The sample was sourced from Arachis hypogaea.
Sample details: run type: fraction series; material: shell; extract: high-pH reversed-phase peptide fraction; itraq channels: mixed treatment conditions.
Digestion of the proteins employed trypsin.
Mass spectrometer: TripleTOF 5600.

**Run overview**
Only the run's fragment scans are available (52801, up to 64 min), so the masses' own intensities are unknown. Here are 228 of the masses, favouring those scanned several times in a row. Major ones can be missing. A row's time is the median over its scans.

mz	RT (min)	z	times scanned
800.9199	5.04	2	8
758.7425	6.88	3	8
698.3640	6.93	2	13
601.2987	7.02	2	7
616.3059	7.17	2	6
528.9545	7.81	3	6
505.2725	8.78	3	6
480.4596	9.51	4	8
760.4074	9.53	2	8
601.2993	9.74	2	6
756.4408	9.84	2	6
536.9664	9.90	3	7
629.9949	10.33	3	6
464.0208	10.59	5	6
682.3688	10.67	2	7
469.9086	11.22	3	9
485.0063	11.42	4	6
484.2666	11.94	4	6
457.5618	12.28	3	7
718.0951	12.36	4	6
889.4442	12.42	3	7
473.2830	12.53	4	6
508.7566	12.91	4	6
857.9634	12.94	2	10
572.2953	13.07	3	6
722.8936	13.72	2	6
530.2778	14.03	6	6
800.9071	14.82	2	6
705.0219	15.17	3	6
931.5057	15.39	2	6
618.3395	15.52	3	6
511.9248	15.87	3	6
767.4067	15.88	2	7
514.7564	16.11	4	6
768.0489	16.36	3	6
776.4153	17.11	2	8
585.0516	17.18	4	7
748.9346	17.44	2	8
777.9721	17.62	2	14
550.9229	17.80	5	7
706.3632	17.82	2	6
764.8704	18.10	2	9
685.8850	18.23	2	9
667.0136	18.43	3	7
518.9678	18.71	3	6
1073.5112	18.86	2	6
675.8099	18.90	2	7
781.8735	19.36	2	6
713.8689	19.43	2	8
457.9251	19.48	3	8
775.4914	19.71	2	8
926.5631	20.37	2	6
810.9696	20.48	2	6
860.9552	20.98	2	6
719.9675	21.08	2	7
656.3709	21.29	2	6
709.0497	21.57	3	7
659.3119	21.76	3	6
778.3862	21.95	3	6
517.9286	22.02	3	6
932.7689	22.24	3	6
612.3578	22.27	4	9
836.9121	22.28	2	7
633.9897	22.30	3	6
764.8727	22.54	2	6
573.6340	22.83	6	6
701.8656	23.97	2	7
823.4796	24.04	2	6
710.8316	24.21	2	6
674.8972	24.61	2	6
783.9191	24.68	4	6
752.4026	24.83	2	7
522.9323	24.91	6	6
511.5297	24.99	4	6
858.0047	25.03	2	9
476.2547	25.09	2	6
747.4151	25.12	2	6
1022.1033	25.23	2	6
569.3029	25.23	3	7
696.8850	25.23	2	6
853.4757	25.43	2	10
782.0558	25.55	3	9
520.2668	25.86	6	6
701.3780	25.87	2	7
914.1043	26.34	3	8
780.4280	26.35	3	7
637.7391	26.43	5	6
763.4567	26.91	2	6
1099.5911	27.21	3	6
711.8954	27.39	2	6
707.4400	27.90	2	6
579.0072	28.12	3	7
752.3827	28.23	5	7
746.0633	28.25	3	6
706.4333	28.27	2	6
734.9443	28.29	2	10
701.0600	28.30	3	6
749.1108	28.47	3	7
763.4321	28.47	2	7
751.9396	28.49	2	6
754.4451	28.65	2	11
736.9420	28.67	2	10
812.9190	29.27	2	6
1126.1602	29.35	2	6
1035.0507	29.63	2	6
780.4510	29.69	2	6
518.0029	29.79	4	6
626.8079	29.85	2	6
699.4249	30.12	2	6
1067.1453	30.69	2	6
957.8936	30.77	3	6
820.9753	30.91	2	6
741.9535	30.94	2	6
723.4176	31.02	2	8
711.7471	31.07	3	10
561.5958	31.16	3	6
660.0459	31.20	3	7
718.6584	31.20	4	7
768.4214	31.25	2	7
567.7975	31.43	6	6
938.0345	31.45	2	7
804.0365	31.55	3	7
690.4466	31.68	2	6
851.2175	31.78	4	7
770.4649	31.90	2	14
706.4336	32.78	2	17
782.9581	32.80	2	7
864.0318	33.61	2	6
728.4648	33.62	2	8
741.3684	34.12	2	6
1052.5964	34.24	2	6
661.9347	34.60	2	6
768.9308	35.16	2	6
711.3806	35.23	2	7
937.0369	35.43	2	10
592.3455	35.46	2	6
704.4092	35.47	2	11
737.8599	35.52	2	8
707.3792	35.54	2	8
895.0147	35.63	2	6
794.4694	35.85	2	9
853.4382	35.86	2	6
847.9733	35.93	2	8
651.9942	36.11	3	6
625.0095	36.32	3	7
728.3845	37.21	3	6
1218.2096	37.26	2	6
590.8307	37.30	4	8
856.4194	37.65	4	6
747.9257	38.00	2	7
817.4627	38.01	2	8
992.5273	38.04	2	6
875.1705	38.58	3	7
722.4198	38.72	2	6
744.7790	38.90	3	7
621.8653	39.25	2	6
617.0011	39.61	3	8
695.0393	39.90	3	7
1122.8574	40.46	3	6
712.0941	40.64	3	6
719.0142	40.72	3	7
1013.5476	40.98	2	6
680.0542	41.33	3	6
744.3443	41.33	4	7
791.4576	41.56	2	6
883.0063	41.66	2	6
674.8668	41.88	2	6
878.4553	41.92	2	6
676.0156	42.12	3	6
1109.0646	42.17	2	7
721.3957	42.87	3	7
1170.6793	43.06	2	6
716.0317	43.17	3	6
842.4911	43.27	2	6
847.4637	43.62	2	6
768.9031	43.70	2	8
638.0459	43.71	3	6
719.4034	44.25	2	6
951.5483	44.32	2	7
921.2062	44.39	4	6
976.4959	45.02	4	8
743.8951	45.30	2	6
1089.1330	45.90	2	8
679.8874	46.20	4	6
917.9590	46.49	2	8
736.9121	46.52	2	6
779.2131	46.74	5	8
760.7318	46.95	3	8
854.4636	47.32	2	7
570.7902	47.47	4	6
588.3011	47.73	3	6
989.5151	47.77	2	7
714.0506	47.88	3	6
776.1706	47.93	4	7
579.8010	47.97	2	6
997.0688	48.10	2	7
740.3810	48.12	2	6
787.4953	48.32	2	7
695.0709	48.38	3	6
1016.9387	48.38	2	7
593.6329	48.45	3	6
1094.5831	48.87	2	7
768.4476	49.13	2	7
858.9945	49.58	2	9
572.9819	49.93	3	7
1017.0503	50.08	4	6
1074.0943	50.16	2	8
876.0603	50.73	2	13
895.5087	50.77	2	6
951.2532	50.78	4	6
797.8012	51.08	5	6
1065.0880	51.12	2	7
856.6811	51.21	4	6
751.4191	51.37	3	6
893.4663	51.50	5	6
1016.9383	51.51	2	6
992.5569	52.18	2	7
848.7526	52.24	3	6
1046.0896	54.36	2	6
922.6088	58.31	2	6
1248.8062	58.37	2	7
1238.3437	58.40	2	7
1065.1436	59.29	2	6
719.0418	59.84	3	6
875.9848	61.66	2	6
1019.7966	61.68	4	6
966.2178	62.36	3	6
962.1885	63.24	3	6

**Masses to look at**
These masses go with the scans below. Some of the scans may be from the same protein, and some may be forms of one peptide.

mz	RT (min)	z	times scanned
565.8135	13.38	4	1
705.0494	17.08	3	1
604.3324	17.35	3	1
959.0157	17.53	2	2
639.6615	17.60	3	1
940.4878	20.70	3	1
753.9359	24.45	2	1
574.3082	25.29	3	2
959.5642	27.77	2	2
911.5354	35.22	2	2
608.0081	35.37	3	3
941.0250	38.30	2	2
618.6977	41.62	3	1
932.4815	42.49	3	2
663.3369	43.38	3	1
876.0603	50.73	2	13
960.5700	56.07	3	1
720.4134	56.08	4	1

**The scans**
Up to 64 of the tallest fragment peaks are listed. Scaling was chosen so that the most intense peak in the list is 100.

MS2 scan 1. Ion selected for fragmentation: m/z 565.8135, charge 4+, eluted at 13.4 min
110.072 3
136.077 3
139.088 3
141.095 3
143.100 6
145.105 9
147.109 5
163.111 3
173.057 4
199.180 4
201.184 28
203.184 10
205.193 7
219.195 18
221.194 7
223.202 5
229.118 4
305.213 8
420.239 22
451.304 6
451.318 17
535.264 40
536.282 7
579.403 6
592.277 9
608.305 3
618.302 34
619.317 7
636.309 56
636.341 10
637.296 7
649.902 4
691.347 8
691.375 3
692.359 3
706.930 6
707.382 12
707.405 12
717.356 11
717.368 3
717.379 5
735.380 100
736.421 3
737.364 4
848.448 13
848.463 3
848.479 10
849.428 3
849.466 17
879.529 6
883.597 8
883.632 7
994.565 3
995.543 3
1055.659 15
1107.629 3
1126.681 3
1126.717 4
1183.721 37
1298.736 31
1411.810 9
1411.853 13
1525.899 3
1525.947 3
First choice: no confident match

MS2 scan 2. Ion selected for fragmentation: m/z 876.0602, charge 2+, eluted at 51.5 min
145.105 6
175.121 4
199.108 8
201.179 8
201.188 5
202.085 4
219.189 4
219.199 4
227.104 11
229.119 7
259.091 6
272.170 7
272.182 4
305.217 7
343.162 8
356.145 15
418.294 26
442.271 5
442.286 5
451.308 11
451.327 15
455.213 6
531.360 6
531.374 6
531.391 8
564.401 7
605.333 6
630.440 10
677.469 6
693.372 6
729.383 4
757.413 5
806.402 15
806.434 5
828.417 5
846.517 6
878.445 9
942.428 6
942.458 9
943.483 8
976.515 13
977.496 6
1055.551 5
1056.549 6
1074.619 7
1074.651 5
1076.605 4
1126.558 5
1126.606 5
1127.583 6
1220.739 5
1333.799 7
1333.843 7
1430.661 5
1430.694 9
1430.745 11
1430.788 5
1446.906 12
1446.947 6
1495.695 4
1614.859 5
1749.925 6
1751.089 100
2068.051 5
First choice: [+304.2054]-ILVESIDLIK[+304.2054], probability 99%
Protein: glutathione transferase (Ahy_B06g082149, A0A444YMV2)
Ion assignments:
* 418.294 = b1
* 451.327 = y1
* 531.374 = b2
* 564.401 = y2
* 630.440 = b3
* 846.517 = b5
* 1074.651 = b7
* 1220.739 = y8
* 1333.843 = y9

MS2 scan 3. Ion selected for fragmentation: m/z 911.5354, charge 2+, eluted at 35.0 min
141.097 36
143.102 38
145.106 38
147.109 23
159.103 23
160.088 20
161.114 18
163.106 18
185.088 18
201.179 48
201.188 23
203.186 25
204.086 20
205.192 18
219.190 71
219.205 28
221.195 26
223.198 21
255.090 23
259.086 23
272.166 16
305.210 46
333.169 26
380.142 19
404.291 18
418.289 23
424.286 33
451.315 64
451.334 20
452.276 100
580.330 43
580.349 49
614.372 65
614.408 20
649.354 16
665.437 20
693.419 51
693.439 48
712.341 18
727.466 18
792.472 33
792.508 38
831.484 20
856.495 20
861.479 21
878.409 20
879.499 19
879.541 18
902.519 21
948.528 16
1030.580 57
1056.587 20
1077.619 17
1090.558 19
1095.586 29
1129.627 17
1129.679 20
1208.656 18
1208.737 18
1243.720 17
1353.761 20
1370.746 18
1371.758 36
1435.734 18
First choice: [+304.2054]-FQLVSSEIYK[+304.2054], probability 99%
Protein: glutathione transferase (Ahy_B06g082149, A0A444YMV2)
Ion assignments:
* 305.210 = intact tag
* 424.286 = a1
* 451.315 = y1
* 452.276 = b1
* 580.349 = b2
* 614.372 = y2
* 665.437 = a3
* 693.419 = b3
* 727.466 = y3
* 792.472 = b4
* 856.495 = y4
* 879.541 = b5
* 902.519 = prec-H2O^2
* 948.528 = b6-H2O
* 1030.580 = y6
* 1095.586 = b7
* 1129.627 = y7
* 1208.656 = b8
* 1353.761 = b9-H2O
* 1371.758 = b9

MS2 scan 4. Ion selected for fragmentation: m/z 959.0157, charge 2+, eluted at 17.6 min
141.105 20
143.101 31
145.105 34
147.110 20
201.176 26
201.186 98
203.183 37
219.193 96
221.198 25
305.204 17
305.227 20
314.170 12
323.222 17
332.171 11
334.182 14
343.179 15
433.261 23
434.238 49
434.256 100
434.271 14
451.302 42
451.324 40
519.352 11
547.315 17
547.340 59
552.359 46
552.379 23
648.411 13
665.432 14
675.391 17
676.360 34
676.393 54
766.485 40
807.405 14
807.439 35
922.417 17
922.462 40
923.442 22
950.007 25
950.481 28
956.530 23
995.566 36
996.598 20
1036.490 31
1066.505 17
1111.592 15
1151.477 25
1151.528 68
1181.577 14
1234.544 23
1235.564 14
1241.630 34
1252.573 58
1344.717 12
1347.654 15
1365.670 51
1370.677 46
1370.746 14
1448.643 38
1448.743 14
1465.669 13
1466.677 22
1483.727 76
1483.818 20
First choice: [+304.2054]-ELEMDNDTLTK[+304.2054], probability 99%
Protein: Peptidase M16C associated domain-containing protein (Ahy_A09g044769, A0A445BKQ6)
Ion assignments:
* 434.256 = b1
* 451.324 = y1
* 519.352 = a2
* 547.340 = b2
* 552.359 = y2
* 648.411 = y3-NH3
* 676.393 = b3
* 766.485 = y4
* 922.462 = b5
* 950.007 = prec-H2O^2
* 950.481 = prec-NH3^2
* 995.566 = y6
* 1036.490 = b6
* 1151.528 = b7
* 1234.544 = b8-H2O
* 1235.564 = b8-NH3
* 1241.630 = y8
* 1252.573 = b8
* 1347.654 = b9-H2O
* 1365.670 = b9
* 1370.677 = y9
* 1466.677 = b10

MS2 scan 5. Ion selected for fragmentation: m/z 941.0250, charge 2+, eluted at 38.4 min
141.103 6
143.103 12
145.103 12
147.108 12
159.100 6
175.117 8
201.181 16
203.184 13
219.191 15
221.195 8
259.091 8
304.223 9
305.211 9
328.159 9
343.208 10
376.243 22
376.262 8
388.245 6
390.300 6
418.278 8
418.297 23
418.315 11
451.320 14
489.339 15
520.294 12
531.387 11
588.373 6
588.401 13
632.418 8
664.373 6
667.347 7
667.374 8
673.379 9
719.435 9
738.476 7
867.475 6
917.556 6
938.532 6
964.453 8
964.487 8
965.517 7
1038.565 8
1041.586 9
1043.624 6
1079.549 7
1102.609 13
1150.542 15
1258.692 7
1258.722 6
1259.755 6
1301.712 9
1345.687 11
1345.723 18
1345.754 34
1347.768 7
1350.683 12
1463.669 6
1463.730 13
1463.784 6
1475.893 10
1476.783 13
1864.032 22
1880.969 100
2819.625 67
First choice: [+304.2054]-LLTVADYNLEAAQR, probability 90%
Protein: Clp ATPase C-terminal domain-containing protein (Ahy_A08g038004, A0A445BSD6)
Ion assignments:
* 175.117 = y1
* 305.211 = intact tag
* 390.300 = a1
* 418.297 = b1
* 531.387 = b2
* 632.418 = b3
* 917.556 = b6
* 964.487 = y8
* 1150.542 = y10
* 1350.683 = y12
* 1463.730 = y13

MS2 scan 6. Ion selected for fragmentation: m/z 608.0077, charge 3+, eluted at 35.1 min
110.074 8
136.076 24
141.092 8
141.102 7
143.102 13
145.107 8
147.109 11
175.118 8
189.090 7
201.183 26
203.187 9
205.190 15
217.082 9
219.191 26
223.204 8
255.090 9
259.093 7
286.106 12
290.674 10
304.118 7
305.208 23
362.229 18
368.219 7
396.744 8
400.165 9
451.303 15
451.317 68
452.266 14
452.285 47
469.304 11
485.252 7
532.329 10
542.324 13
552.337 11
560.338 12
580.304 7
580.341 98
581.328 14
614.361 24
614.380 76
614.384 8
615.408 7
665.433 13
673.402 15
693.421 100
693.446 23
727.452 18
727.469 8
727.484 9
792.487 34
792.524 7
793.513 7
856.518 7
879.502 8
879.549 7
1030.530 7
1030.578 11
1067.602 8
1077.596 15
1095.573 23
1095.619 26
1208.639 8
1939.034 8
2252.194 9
Same neutral mass as scan 3, at another charge and at about the same time. Recurring here: scan 3's b1, b2, b3, b4, y1, y2, y3 and y6.
First choice: [+304.2054]-FQLVSSEIYK[+304.2054], probability 99%
Protein: glutathione transferase (Ahy_B06g082149, A0A444YMV2)
Ion assignments:
* 136.076 = imm Y
* 217.082 = internal SE
* 451.317 = y1
* 452.285 = b1
* 552.337 = a2
* 580.341 = b2
* 614.380 = y2
* 665.433 = a3
* 693.421 = b3
* 727.469 = y3
* 792.487 = b4
* 856.518 = y4
* 1030.578 = y6
* 1067.602 = a7
* 1077.596 = b7-H2O
* 1095.619 = b7

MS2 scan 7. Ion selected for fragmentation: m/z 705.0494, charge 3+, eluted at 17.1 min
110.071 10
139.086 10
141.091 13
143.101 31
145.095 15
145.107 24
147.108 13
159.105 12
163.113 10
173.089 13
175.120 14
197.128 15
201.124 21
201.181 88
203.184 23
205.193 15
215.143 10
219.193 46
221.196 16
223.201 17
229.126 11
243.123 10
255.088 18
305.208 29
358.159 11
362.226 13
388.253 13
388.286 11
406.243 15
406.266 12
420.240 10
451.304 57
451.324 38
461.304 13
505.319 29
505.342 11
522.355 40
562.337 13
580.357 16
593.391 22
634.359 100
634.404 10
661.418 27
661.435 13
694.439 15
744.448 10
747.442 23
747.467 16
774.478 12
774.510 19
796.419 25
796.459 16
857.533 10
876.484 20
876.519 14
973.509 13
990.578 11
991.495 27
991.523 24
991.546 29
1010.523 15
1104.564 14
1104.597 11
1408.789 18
First choice: [+304.2054]-TVEIEDLNGGSTAAK[+304.2054], probability 99%
Protein: Uncharacterized protein (Ahy_B01g055337, A0A445AVY8)
Ion assignments:
* 358.159 = internal IED
* 406.266 = b1
* 451.324 = y1
* 505.319 = b2
* 522.355 = y2
* 593.391 = y3
* 634.359 = b3
* 694.439 = y4
* 747.467 = b4
* 796.419 = y13-NH3^2
* 876.484 = b5
* 973.509 = b6-H2O
* 991.523 = b6
* 991.546 = y8-H2O
* 1104.597 = b7

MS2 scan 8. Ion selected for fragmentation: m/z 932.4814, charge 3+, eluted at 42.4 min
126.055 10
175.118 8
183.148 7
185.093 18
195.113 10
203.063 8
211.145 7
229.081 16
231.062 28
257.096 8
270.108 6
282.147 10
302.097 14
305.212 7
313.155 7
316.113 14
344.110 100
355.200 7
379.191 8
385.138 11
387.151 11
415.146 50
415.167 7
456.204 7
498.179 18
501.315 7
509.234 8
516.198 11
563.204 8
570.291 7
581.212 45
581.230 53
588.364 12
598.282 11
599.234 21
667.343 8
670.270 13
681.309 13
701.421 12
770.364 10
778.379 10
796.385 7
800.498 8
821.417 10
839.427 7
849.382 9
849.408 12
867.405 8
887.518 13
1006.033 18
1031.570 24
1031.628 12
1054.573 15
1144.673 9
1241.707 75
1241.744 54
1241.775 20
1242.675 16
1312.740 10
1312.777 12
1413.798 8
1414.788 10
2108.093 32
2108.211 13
First choice: [+42.0106]-ADDATTAPPPSSSAATAPLGSSVISLVNR, probability 99%
Protein: Dynamin-related protein 3A (Ahy_B10g101201, A0A444WZ08)
Ion assignments:
* 175.118 = y1
* 183.148 = internal PL-CO
* 185.093 = internal PS
* 195.113 = internal PP
* 211.145 = internal PL
* 229.081 = b2
* 231.062 = internal DD
* 302.097 = internal DDA
* 316.113 = a3
* 344.110 = b3
* 387.151 = a4
* 415.146 = b4
* 456.204 = internal PPSSS
* 498.179 = b5-H2O
* 501.315 = y4
* 516.198 = b5
* 599.234 = b6-H2O
* 670.270 = b7-H2O
* 701.421 = y6
* 800.498 = y7
* 887.518 = y8
* 1006.033 = y21^2
* 1031.570 = y10
* 1054.573 = y22^2
* 1144.673 = y11
* 1241.707 = y12
* 1312.777 = y13
* 1413.798 = y14
* 2108.093 = y22

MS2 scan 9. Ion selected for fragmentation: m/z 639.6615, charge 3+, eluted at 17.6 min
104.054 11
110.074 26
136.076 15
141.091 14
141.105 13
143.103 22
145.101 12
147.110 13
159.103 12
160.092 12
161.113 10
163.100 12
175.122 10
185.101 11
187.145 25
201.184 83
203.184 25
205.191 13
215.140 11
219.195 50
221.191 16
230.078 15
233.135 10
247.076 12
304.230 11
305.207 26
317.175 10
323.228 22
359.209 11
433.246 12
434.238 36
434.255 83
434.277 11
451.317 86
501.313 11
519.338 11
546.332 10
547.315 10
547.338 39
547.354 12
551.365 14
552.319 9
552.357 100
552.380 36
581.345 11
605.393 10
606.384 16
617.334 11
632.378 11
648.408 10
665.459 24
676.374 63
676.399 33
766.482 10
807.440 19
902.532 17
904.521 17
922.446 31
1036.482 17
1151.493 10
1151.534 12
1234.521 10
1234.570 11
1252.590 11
Same neutral mass as scan 4, at another charge and at about the same time. The peaks in common include that scan's b1, b2, b5, b6, b7, b8, y1 and y2.
First choice: [+304.2054]-ELEMDNDTLTK[+304.2054], probability 99%
Protein: Peptidase M16C associated domain-containing protein (Ahy_A09g044769, A0A445BKQ6)
Ion assignments:
* 104.054 = imm M
* 434.255 = b1
* 451.317 = y1
* 519.338 = a2
* 547.338 = b2
* 552.357 = y2
* 665.459 = y3
* 676.374 = b3
* 922.446 = b5
* 1036.482 = b6
* 1151.534 = b7
* 1234.570 = b8-H2O
* 1252.590 = b8

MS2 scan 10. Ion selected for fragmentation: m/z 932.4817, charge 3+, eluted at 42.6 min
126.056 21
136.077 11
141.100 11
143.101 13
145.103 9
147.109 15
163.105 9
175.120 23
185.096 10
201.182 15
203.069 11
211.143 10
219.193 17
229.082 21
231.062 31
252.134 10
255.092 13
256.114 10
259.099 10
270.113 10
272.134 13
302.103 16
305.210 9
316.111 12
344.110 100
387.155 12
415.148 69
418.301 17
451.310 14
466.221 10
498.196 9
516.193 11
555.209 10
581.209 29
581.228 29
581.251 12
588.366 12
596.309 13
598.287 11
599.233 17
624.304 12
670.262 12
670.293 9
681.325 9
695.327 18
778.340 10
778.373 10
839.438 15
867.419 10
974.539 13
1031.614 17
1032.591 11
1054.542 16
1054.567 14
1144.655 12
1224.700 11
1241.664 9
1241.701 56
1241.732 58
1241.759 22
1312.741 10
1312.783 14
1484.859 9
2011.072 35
Same precursor as scan 8 and at about the same time. Shared peaks include that scan's b2, b3, b4, b5, y1, y11, y12 and y22^2.
First choice: [+42.0106]-ADDATTAPPPSSSAATAPLGSSVISLVNR, probability 90%
Protein: Dynamin-related protein 3A (Ahy_B10g101201, A0A444WZ08)
Ion assignments:
* 175.120 = y1
* 229.082 = b2
* 272.134 = y2-NH3
* 316.111 = a3
* 344.110 = b3
* 415.148 = b4
* 516.193 = b5
* 599.233 = b6-H2O
* 670.262 = b7-H2O
* 1054.567 = y22^2
* 1144.655 = y11
* 1224.700 = y12-NH3
* 1241.732 = y12
* 1312.741 = y13
* 1484.859 = y15
* 2011.072 = y21

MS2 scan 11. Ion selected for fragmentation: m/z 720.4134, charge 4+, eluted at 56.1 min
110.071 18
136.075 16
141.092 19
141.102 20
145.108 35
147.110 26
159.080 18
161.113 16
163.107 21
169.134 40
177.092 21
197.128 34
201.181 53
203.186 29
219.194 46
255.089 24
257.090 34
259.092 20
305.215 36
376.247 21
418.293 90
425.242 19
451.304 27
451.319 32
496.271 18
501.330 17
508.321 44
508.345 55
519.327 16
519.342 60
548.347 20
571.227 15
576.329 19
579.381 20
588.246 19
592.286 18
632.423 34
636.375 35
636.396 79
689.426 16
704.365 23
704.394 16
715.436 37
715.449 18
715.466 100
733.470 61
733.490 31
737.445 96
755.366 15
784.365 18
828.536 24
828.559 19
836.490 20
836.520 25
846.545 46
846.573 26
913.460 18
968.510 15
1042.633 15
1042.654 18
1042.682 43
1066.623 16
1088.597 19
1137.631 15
First choice: [+304.2054]-ITLTLPVINASSNIAMVVTGAGK[+304.2054], probability 99%
Protein: Probable 6-phosphogluconolactonase (Ahy_A08g037935, A0A445BSF3)
Ion assignments:
* 305.215 = intact tag
* 418.293 = b1
* 451.319 = y1
* 501.330 = b2-H2O
* 508.345 = y2
* 519.342 = b2
* 579.381 = y3
* 632.423 = b3
* 636.396 = y4
* 715.466 = b4-H2O
* 733.470 = b4
* 737.445 = y5
* 828.559 = b5-H2O
* 836.520 = y6
* 846.573 = b5
* 1042.682 = b7
* 1066.623 = y8

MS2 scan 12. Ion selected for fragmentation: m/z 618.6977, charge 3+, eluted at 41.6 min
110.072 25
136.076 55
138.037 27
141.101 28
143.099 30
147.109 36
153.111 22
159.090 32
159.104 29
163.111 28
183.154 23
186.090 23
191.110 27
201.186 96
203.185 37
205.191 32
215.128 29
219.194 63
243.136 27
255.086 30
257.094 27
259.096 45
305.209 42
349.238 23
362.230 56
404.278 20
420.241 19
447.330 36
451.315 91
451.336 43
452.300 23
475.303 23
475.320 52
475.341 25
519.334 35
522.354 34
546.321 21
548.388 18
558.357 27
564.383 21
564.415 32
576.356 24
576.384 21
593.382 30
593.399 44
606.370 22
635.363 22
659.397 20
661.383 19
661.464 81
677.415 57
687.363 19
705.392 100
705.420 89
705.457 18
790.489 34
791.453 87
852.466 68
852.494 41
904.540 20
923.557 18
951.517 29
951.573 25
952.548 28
First choice: [+304.2054]-GLTEFVLEPLK[+304.2054], probability 99%
Protein: ER membrane protein complex subunit 7 beta-sandwich domain-containing protein (Ahy_A08g040930, A0A445C138)
Ion assignments:
* 305.209 = intact tag
* 362.230 = b1
* 447.330 = a2
* 451.315 = y1
* 452.300 = y5^2
* 475.320 = b2
* 558.357 = b3-H2O
* 576.356 = b3
* 661.464 = y3
* 705.420 = b4
* 790.489 = y4
* 852.466 = b5

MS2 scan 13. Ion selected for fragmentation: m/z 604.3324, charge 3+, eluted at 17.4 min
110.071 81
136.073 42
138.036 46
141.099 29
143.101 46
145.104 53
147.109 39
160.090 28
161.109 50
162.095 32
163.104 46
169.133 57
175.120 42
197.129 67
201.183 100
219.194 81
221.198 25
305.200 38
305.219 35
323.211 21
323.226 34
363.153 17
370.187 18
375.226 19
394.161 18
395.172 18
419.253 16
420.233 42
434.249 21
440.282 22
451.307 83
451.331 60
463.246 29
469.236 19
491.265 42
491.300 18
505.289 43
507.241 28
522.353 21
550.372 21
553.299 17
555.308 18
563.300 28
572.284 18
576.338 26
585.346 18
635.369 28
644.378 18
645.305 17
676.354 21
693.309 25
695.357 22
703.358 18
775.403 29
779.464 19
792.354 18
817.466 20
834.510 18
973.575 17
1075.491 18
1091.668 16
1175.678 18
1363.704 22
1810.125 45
First choice: no confident match

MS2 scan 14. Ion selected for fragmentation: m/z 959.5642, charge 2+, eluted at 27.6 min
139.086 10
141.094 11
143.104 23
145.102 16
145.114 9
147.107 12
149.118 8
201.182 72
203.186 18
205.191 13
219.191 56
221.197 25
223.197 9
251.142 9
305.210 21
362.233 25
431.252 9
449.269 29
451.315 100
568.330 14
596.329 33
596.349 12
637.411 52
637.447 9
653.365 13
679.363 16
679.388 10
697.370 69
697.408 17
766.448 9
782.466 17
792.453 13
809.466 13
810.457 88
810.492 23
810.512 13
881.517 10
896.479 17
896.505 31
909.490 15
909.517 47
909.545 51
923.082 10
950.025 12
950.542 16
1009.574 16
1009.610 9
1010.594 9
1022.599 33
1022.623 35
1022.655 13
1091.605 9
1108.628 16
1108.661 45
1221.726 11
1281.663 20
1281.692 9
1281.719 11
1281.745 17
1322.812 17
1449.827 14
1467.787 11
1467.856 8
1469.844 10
First choice: [+304.2054]-GSFTIVLSGDSVK[+304.2054], probability 99%
Protein: Probable 6-phosphogluconolactonase (Ahy_A08g037935, A0A445BSF3)
Ion assignments:
* 305.210 = intact tag
* 362.233 = b1
* 431.252 = b2-H2O
* 449.269 = b2
* 451.315 = y1
* 568.330 = a3
* 596.329 = b3
* 637.411 = y3
* 679.363 = b4-H2O
* 697.370 = b4
* 782.466 = a5
* 792.453 = b5-H2O
* 809.466 = y5
* 810.457 = b5
* 896.505 = y6
* 909.545 = b6
* 950.542 = prec-H2O^2
* 1009.574 = y7
* 1022.623 = b7
* 1091.605 = y8-NH3
* 1108.661 = y8
* 1221.726 = y9
* 1281.692 = b10
* 1467.787 = b12
* 1469.844 = y11

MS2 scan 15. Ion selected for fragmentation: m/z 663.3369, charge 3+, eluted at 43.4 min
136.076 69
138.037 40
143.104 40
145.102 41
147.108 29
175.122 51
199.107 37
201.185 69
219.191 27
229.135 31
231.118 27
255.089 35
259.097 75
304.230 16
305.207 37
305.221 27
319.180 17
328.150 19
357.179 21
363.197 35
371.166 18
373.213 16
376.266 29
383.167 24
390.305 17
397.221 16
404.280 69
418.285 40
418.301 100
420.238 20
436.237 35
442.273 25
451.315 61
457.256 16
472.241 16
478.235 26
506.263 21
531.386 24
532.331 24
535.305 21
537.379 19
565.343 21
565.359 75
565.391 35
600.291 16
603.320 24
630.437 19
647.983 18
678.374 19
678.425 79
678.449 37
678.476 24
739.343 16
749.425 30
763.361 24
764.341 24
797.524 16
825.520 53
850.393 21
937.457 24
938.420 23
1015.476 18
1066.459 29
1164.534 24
First choice: [+304.2054]-LFLFPESSVADDTSR, probability 99%
Protein: PB1 domain-containing protein (Ahy_A03g011719, A0A445DRN3)
Ion assignments:
* 175.122 = y1
* 363.197 = y3
* 390.305 = a1
* 418.301 = b1
* 537.379 = a2
* 565.359 = b2
* 678.449 = b3
* 763.361 = y7
* 797.524 = a4
* 825.520 = b4
* 850.393 = y8
* 1066.459 = y10

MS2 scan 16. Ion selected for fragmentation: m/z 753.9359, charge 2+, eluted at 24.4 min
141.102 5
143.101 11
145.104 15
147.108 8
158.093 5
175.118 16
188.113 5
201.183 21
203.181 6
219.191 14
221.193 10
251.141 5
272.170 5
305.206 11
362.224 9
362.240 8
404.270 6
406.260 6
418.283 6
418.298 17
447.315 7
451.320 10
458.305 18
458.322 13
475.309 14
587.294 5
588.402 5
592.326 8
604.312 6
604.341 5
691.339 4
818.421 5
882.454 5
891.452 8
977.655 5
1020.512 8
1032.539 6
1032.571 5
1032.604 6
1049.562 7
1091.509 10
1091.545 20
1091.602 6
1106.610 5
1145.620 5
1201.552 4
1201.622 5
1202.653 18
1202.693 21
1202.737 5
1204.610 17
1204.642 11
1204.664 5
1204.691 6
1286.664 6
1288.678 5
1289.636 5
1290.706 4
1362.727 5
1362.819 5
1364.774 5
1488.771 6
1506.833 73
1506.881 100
First choice: [+304.2054]-GIITGSTDGLLR, probability 90%
Protein: UDENN domain-containing protein (Ahy_B03g065924, A0A445A2X0)
Ion assignments:
* 158.093 = y1-NH3
* 175.118 = y1
* 362.240 = b1
* 447.315 = a2
* 458.305 = y4
* 475.309 = b2
* 588.402 = b3
* 818.421 = y8
* 1032.571 = y10
* 1049.562 = b8
* 1106.610 = b9
* 1506.881 = prec

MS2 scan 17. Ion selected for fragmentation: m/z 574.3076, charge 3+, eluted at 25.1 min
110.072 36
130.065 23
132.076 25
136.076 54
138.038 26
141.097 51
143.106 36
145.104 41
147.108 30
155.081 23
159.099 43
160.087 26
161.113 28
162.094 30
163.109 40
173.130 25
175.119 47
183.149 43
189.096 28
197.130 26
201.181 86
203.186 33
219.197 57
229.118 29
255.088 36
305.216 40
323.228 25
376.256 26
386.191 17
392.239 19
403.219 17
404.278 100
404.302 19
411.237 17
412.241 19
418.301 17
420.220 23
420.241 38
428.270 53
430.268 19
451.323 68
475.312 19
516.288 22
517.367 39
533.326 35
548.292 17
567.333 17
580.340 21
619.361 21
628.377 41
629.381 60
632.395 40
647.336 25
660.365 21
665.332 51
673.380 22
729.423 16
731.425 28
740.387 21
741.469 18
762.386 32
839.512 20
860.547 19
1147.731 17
First choice: [+304.2054]-DTSGVAGTVLIPMR, probability 90%
Protein: CBS domain-containing protein (Ahy_B01g055714, A0A445AWY5)
Ion assignments:
* 175.119 = y1
* 386.191 = y3-NH3
* 392.239 = a1
* 403.219 = y3
* 420.241 = b1
* 516.288 = y4
* 629.381 = y5
* 647.336 = b4-H2O
* 665.332 = b4

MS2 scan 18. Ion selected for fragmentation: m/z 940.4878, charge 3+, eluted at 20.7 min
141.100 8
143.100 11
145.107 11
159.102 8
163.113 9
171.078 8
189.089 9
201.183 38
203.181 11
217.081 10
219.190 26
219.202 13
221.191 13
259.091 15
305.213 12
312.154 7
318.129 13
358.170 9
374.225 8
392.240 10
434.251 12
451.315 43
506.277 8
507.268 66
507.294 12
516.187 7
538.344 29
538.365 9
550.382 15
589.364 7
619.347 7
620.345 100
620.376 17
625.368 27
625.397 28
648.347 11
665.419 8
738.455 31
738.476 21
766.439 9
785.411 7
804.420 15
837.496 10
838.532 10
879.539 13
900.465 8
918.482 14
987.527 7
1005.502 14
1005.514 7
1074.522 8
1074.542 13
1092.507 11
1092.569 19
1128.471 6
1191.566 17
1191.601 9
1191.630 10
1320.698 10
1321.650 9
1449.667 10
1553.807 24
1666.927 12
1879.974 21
First choice: [+304.2054]-SDLPSNSSVEETDTSEVLSSK[+304.2054], probability 99%
Protein: Uncharacterized protein (Ahy_B01g055337, A0A445AVY8)
Ion assignments:
* 305.213 = intact tag
* 318.129 = internal TDT
* 392.240 = b1
* 451.315 = y1
* 507.268 = b2
* 538.344 = y2
* 620.345 = b3
* 738.476 = y4
* 900.465 = b6-H2O
* 918.482 = b6
* 1005.514 = b7
* 1074.542 = b8-H2O
* 1092.569 = b8
* 1191.630 = b9

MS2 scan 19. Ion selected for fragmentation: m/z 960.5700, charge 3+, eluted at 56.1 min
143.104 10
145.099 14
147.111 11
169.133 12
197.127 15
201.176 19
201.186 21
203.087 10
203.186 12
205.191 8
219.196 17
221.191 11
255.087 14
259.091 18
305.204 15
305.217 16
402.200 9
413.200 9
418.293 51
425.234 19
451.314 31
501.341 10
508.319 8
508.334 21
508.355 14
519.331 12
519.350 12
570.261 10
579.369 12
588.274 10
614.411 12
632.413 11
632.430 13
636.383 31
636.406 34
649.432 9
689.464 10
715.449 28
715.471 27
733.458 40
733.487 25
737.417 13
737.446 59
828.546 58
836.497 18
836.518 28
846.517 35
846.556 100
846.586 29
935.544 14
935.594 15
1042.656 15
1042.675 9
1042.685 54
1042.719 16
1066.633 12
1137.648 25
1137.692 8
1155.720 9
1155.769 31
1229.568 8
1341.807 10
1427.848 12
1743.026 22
First choice: [+304.2054]-ITLTLPVINASSNIAMVVTGAGK[+304.2054] at M+1, probability 45% / [+304.2054]-ITLTLPVINASSN[+0.9840]IAMVVTGAGK[+304.2054], probability 25% / [+304.2054]-ITLTLPVIN[+0.9840]ASSNIAMVVTGAGK[+304.2054], probability 25%
The extra dalton could be deamidation or an isotope peak.
Protein: Probable 6-phosphogluconolactonase (Ahy_A08g037935, A0A445BSF3)
Ion assignments (top candidate):
* 169.133 = internal PV-CO
* 197.127 = internal PV
* 203.087 = internal AM
* 402.200 = internal SSNI
* 418.293 = b1
* 451.314 = y1
* 501.341 = b2-H2O
* 508.334 = y2
* 519.350 = b2
* 579.369 = y3
* 614.411 = b3-H2O
* 632.430 = b3
* 636.406 = y4
* 715.471 = b4-H2O
* 733.487 = b4
* 737.446 = y5
* 828.546 = b5-H2O
* 836.518 = y6
* 846.556 = b5
* 935.594 = y7
* 1042.685 = b7
* 1066.633 = y8
* 1137.648 = y9
* 1155.769 = b8

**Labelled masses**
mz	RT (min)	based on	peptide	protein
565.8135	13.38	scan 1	not assigned	-
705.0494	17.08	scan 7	[+304.2054]-TVEIEDLNGGSTAAK[+304.2054]	Uncharacterized protein (A0A445AVY8)
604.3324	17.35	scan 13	not assigned	-
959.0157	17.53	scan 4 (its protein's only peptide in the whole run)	[+304.2054]-ELEMDNDTLTK[+304.2054]	Peptidase M16C associated domain-containing protein (A0A445BKQ6) (rests on one peptide)
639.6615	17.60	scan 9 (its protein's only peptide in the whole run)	[+304.2054]-ELEMDNDTLTK[+304.2054]	Peptidase M16C associated domain-containing protein (A0A445BKQ6) (rests on one peptide)
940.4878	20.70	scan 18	[+304.2054]-SDLPSNSSVEETDTSEVLSSK[+304.2054]	Uncharacterized protein (A0A445AVY8)
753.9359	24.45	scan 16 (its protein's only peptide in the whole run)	[+304.2054]-GIITGSTDGLLR	UDENN domain-containing protein (A0A445A2X0) (rests on one peptide)
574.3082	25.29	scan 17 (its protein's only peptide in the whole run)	[+304.2054]-DTSGVAGTVLIPMR	CBS domain-containing protein (A0A445AWY5) (rests on one peptide)
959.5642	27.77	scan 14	[+304.2054]-GSFTIVLSGDSVK[+304.2054]	Probable 6-phosphogluconolactonase (A0A445BSF3)
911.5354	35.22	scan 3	[+304.2054]-FQLVSSEIYK[+304.2054]	glutathione transferase (A0A444YMV2)
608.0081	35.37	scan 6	[+304.2054]-FQLVSSEIYK[+304.2054]	glutathione transferase (A0A444YMV2)
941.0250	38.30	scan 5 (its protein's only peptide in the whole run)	[+304.2054]-LLTVADYNLEAAQR	Clp ATPase C-terminal domain-containing protein (A0A445BSD6) (rests on one peptide)
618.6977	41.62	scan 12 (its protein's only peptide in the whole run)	[+304.2054]-GLTEFVLEPLK[+304.2054]	ER membrane protein complex subunit 7 beta-sandwich domain-containing protein (A0A445C138) (rests on one peptide)
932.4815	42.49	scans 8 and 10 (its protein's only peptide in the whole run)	[+42.0106]-ADDATTAPPPSSSAATAPLGSSVISLVNR	Dynamin-related protein 3A (A0A444WZ08) (rests on one peptide)
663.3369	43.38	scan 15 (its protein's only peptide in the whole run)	[+304.2054]-LFLFPESSVADDTSR	PB1 domain-containing protein (A0A445DRN3) (rests on one peptide)
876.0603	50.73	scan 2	[+304.2054]-ILVESIDLIK[+304.2054]	glutathione transferase (A0A444YMV2)
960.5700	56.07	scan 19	[+304.2054]-ITLTLPVINASSNIAMVVTGAGK[+304.2054] at M+1 (uncertain)	Probable 6-phosphogluconolactonase (A0A445BSF3)
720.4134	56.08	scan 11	[+304.2054]-ITLTLPVINASSNIAMVVTGAGK[+304.2054]	Probable 6-phosphogluconolactonase (A0A445BSF3)

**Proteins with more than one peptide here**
- Scans 2, 3 and 6: 2 peptides of glutathione transferase (Ahy_B06g082149, A0A444YMV2). These scans cover residues 88-97 and 183-192 of its 248 residues.
- Scans 7 and 18: 2 peptides of Uncharacterized protein (Ahy_B01g055337, A0A445AVY8). These scans cover residues 573-593 and 743-757 of its 853 residues.
- Scans 11, 14 and 19: 2 peptides of Probable 6-phosphogluconolactonase (Ahy_A08g037935, A0A445BSF3). These scans cover residues 105-117 and 256-278 of its 323 residues.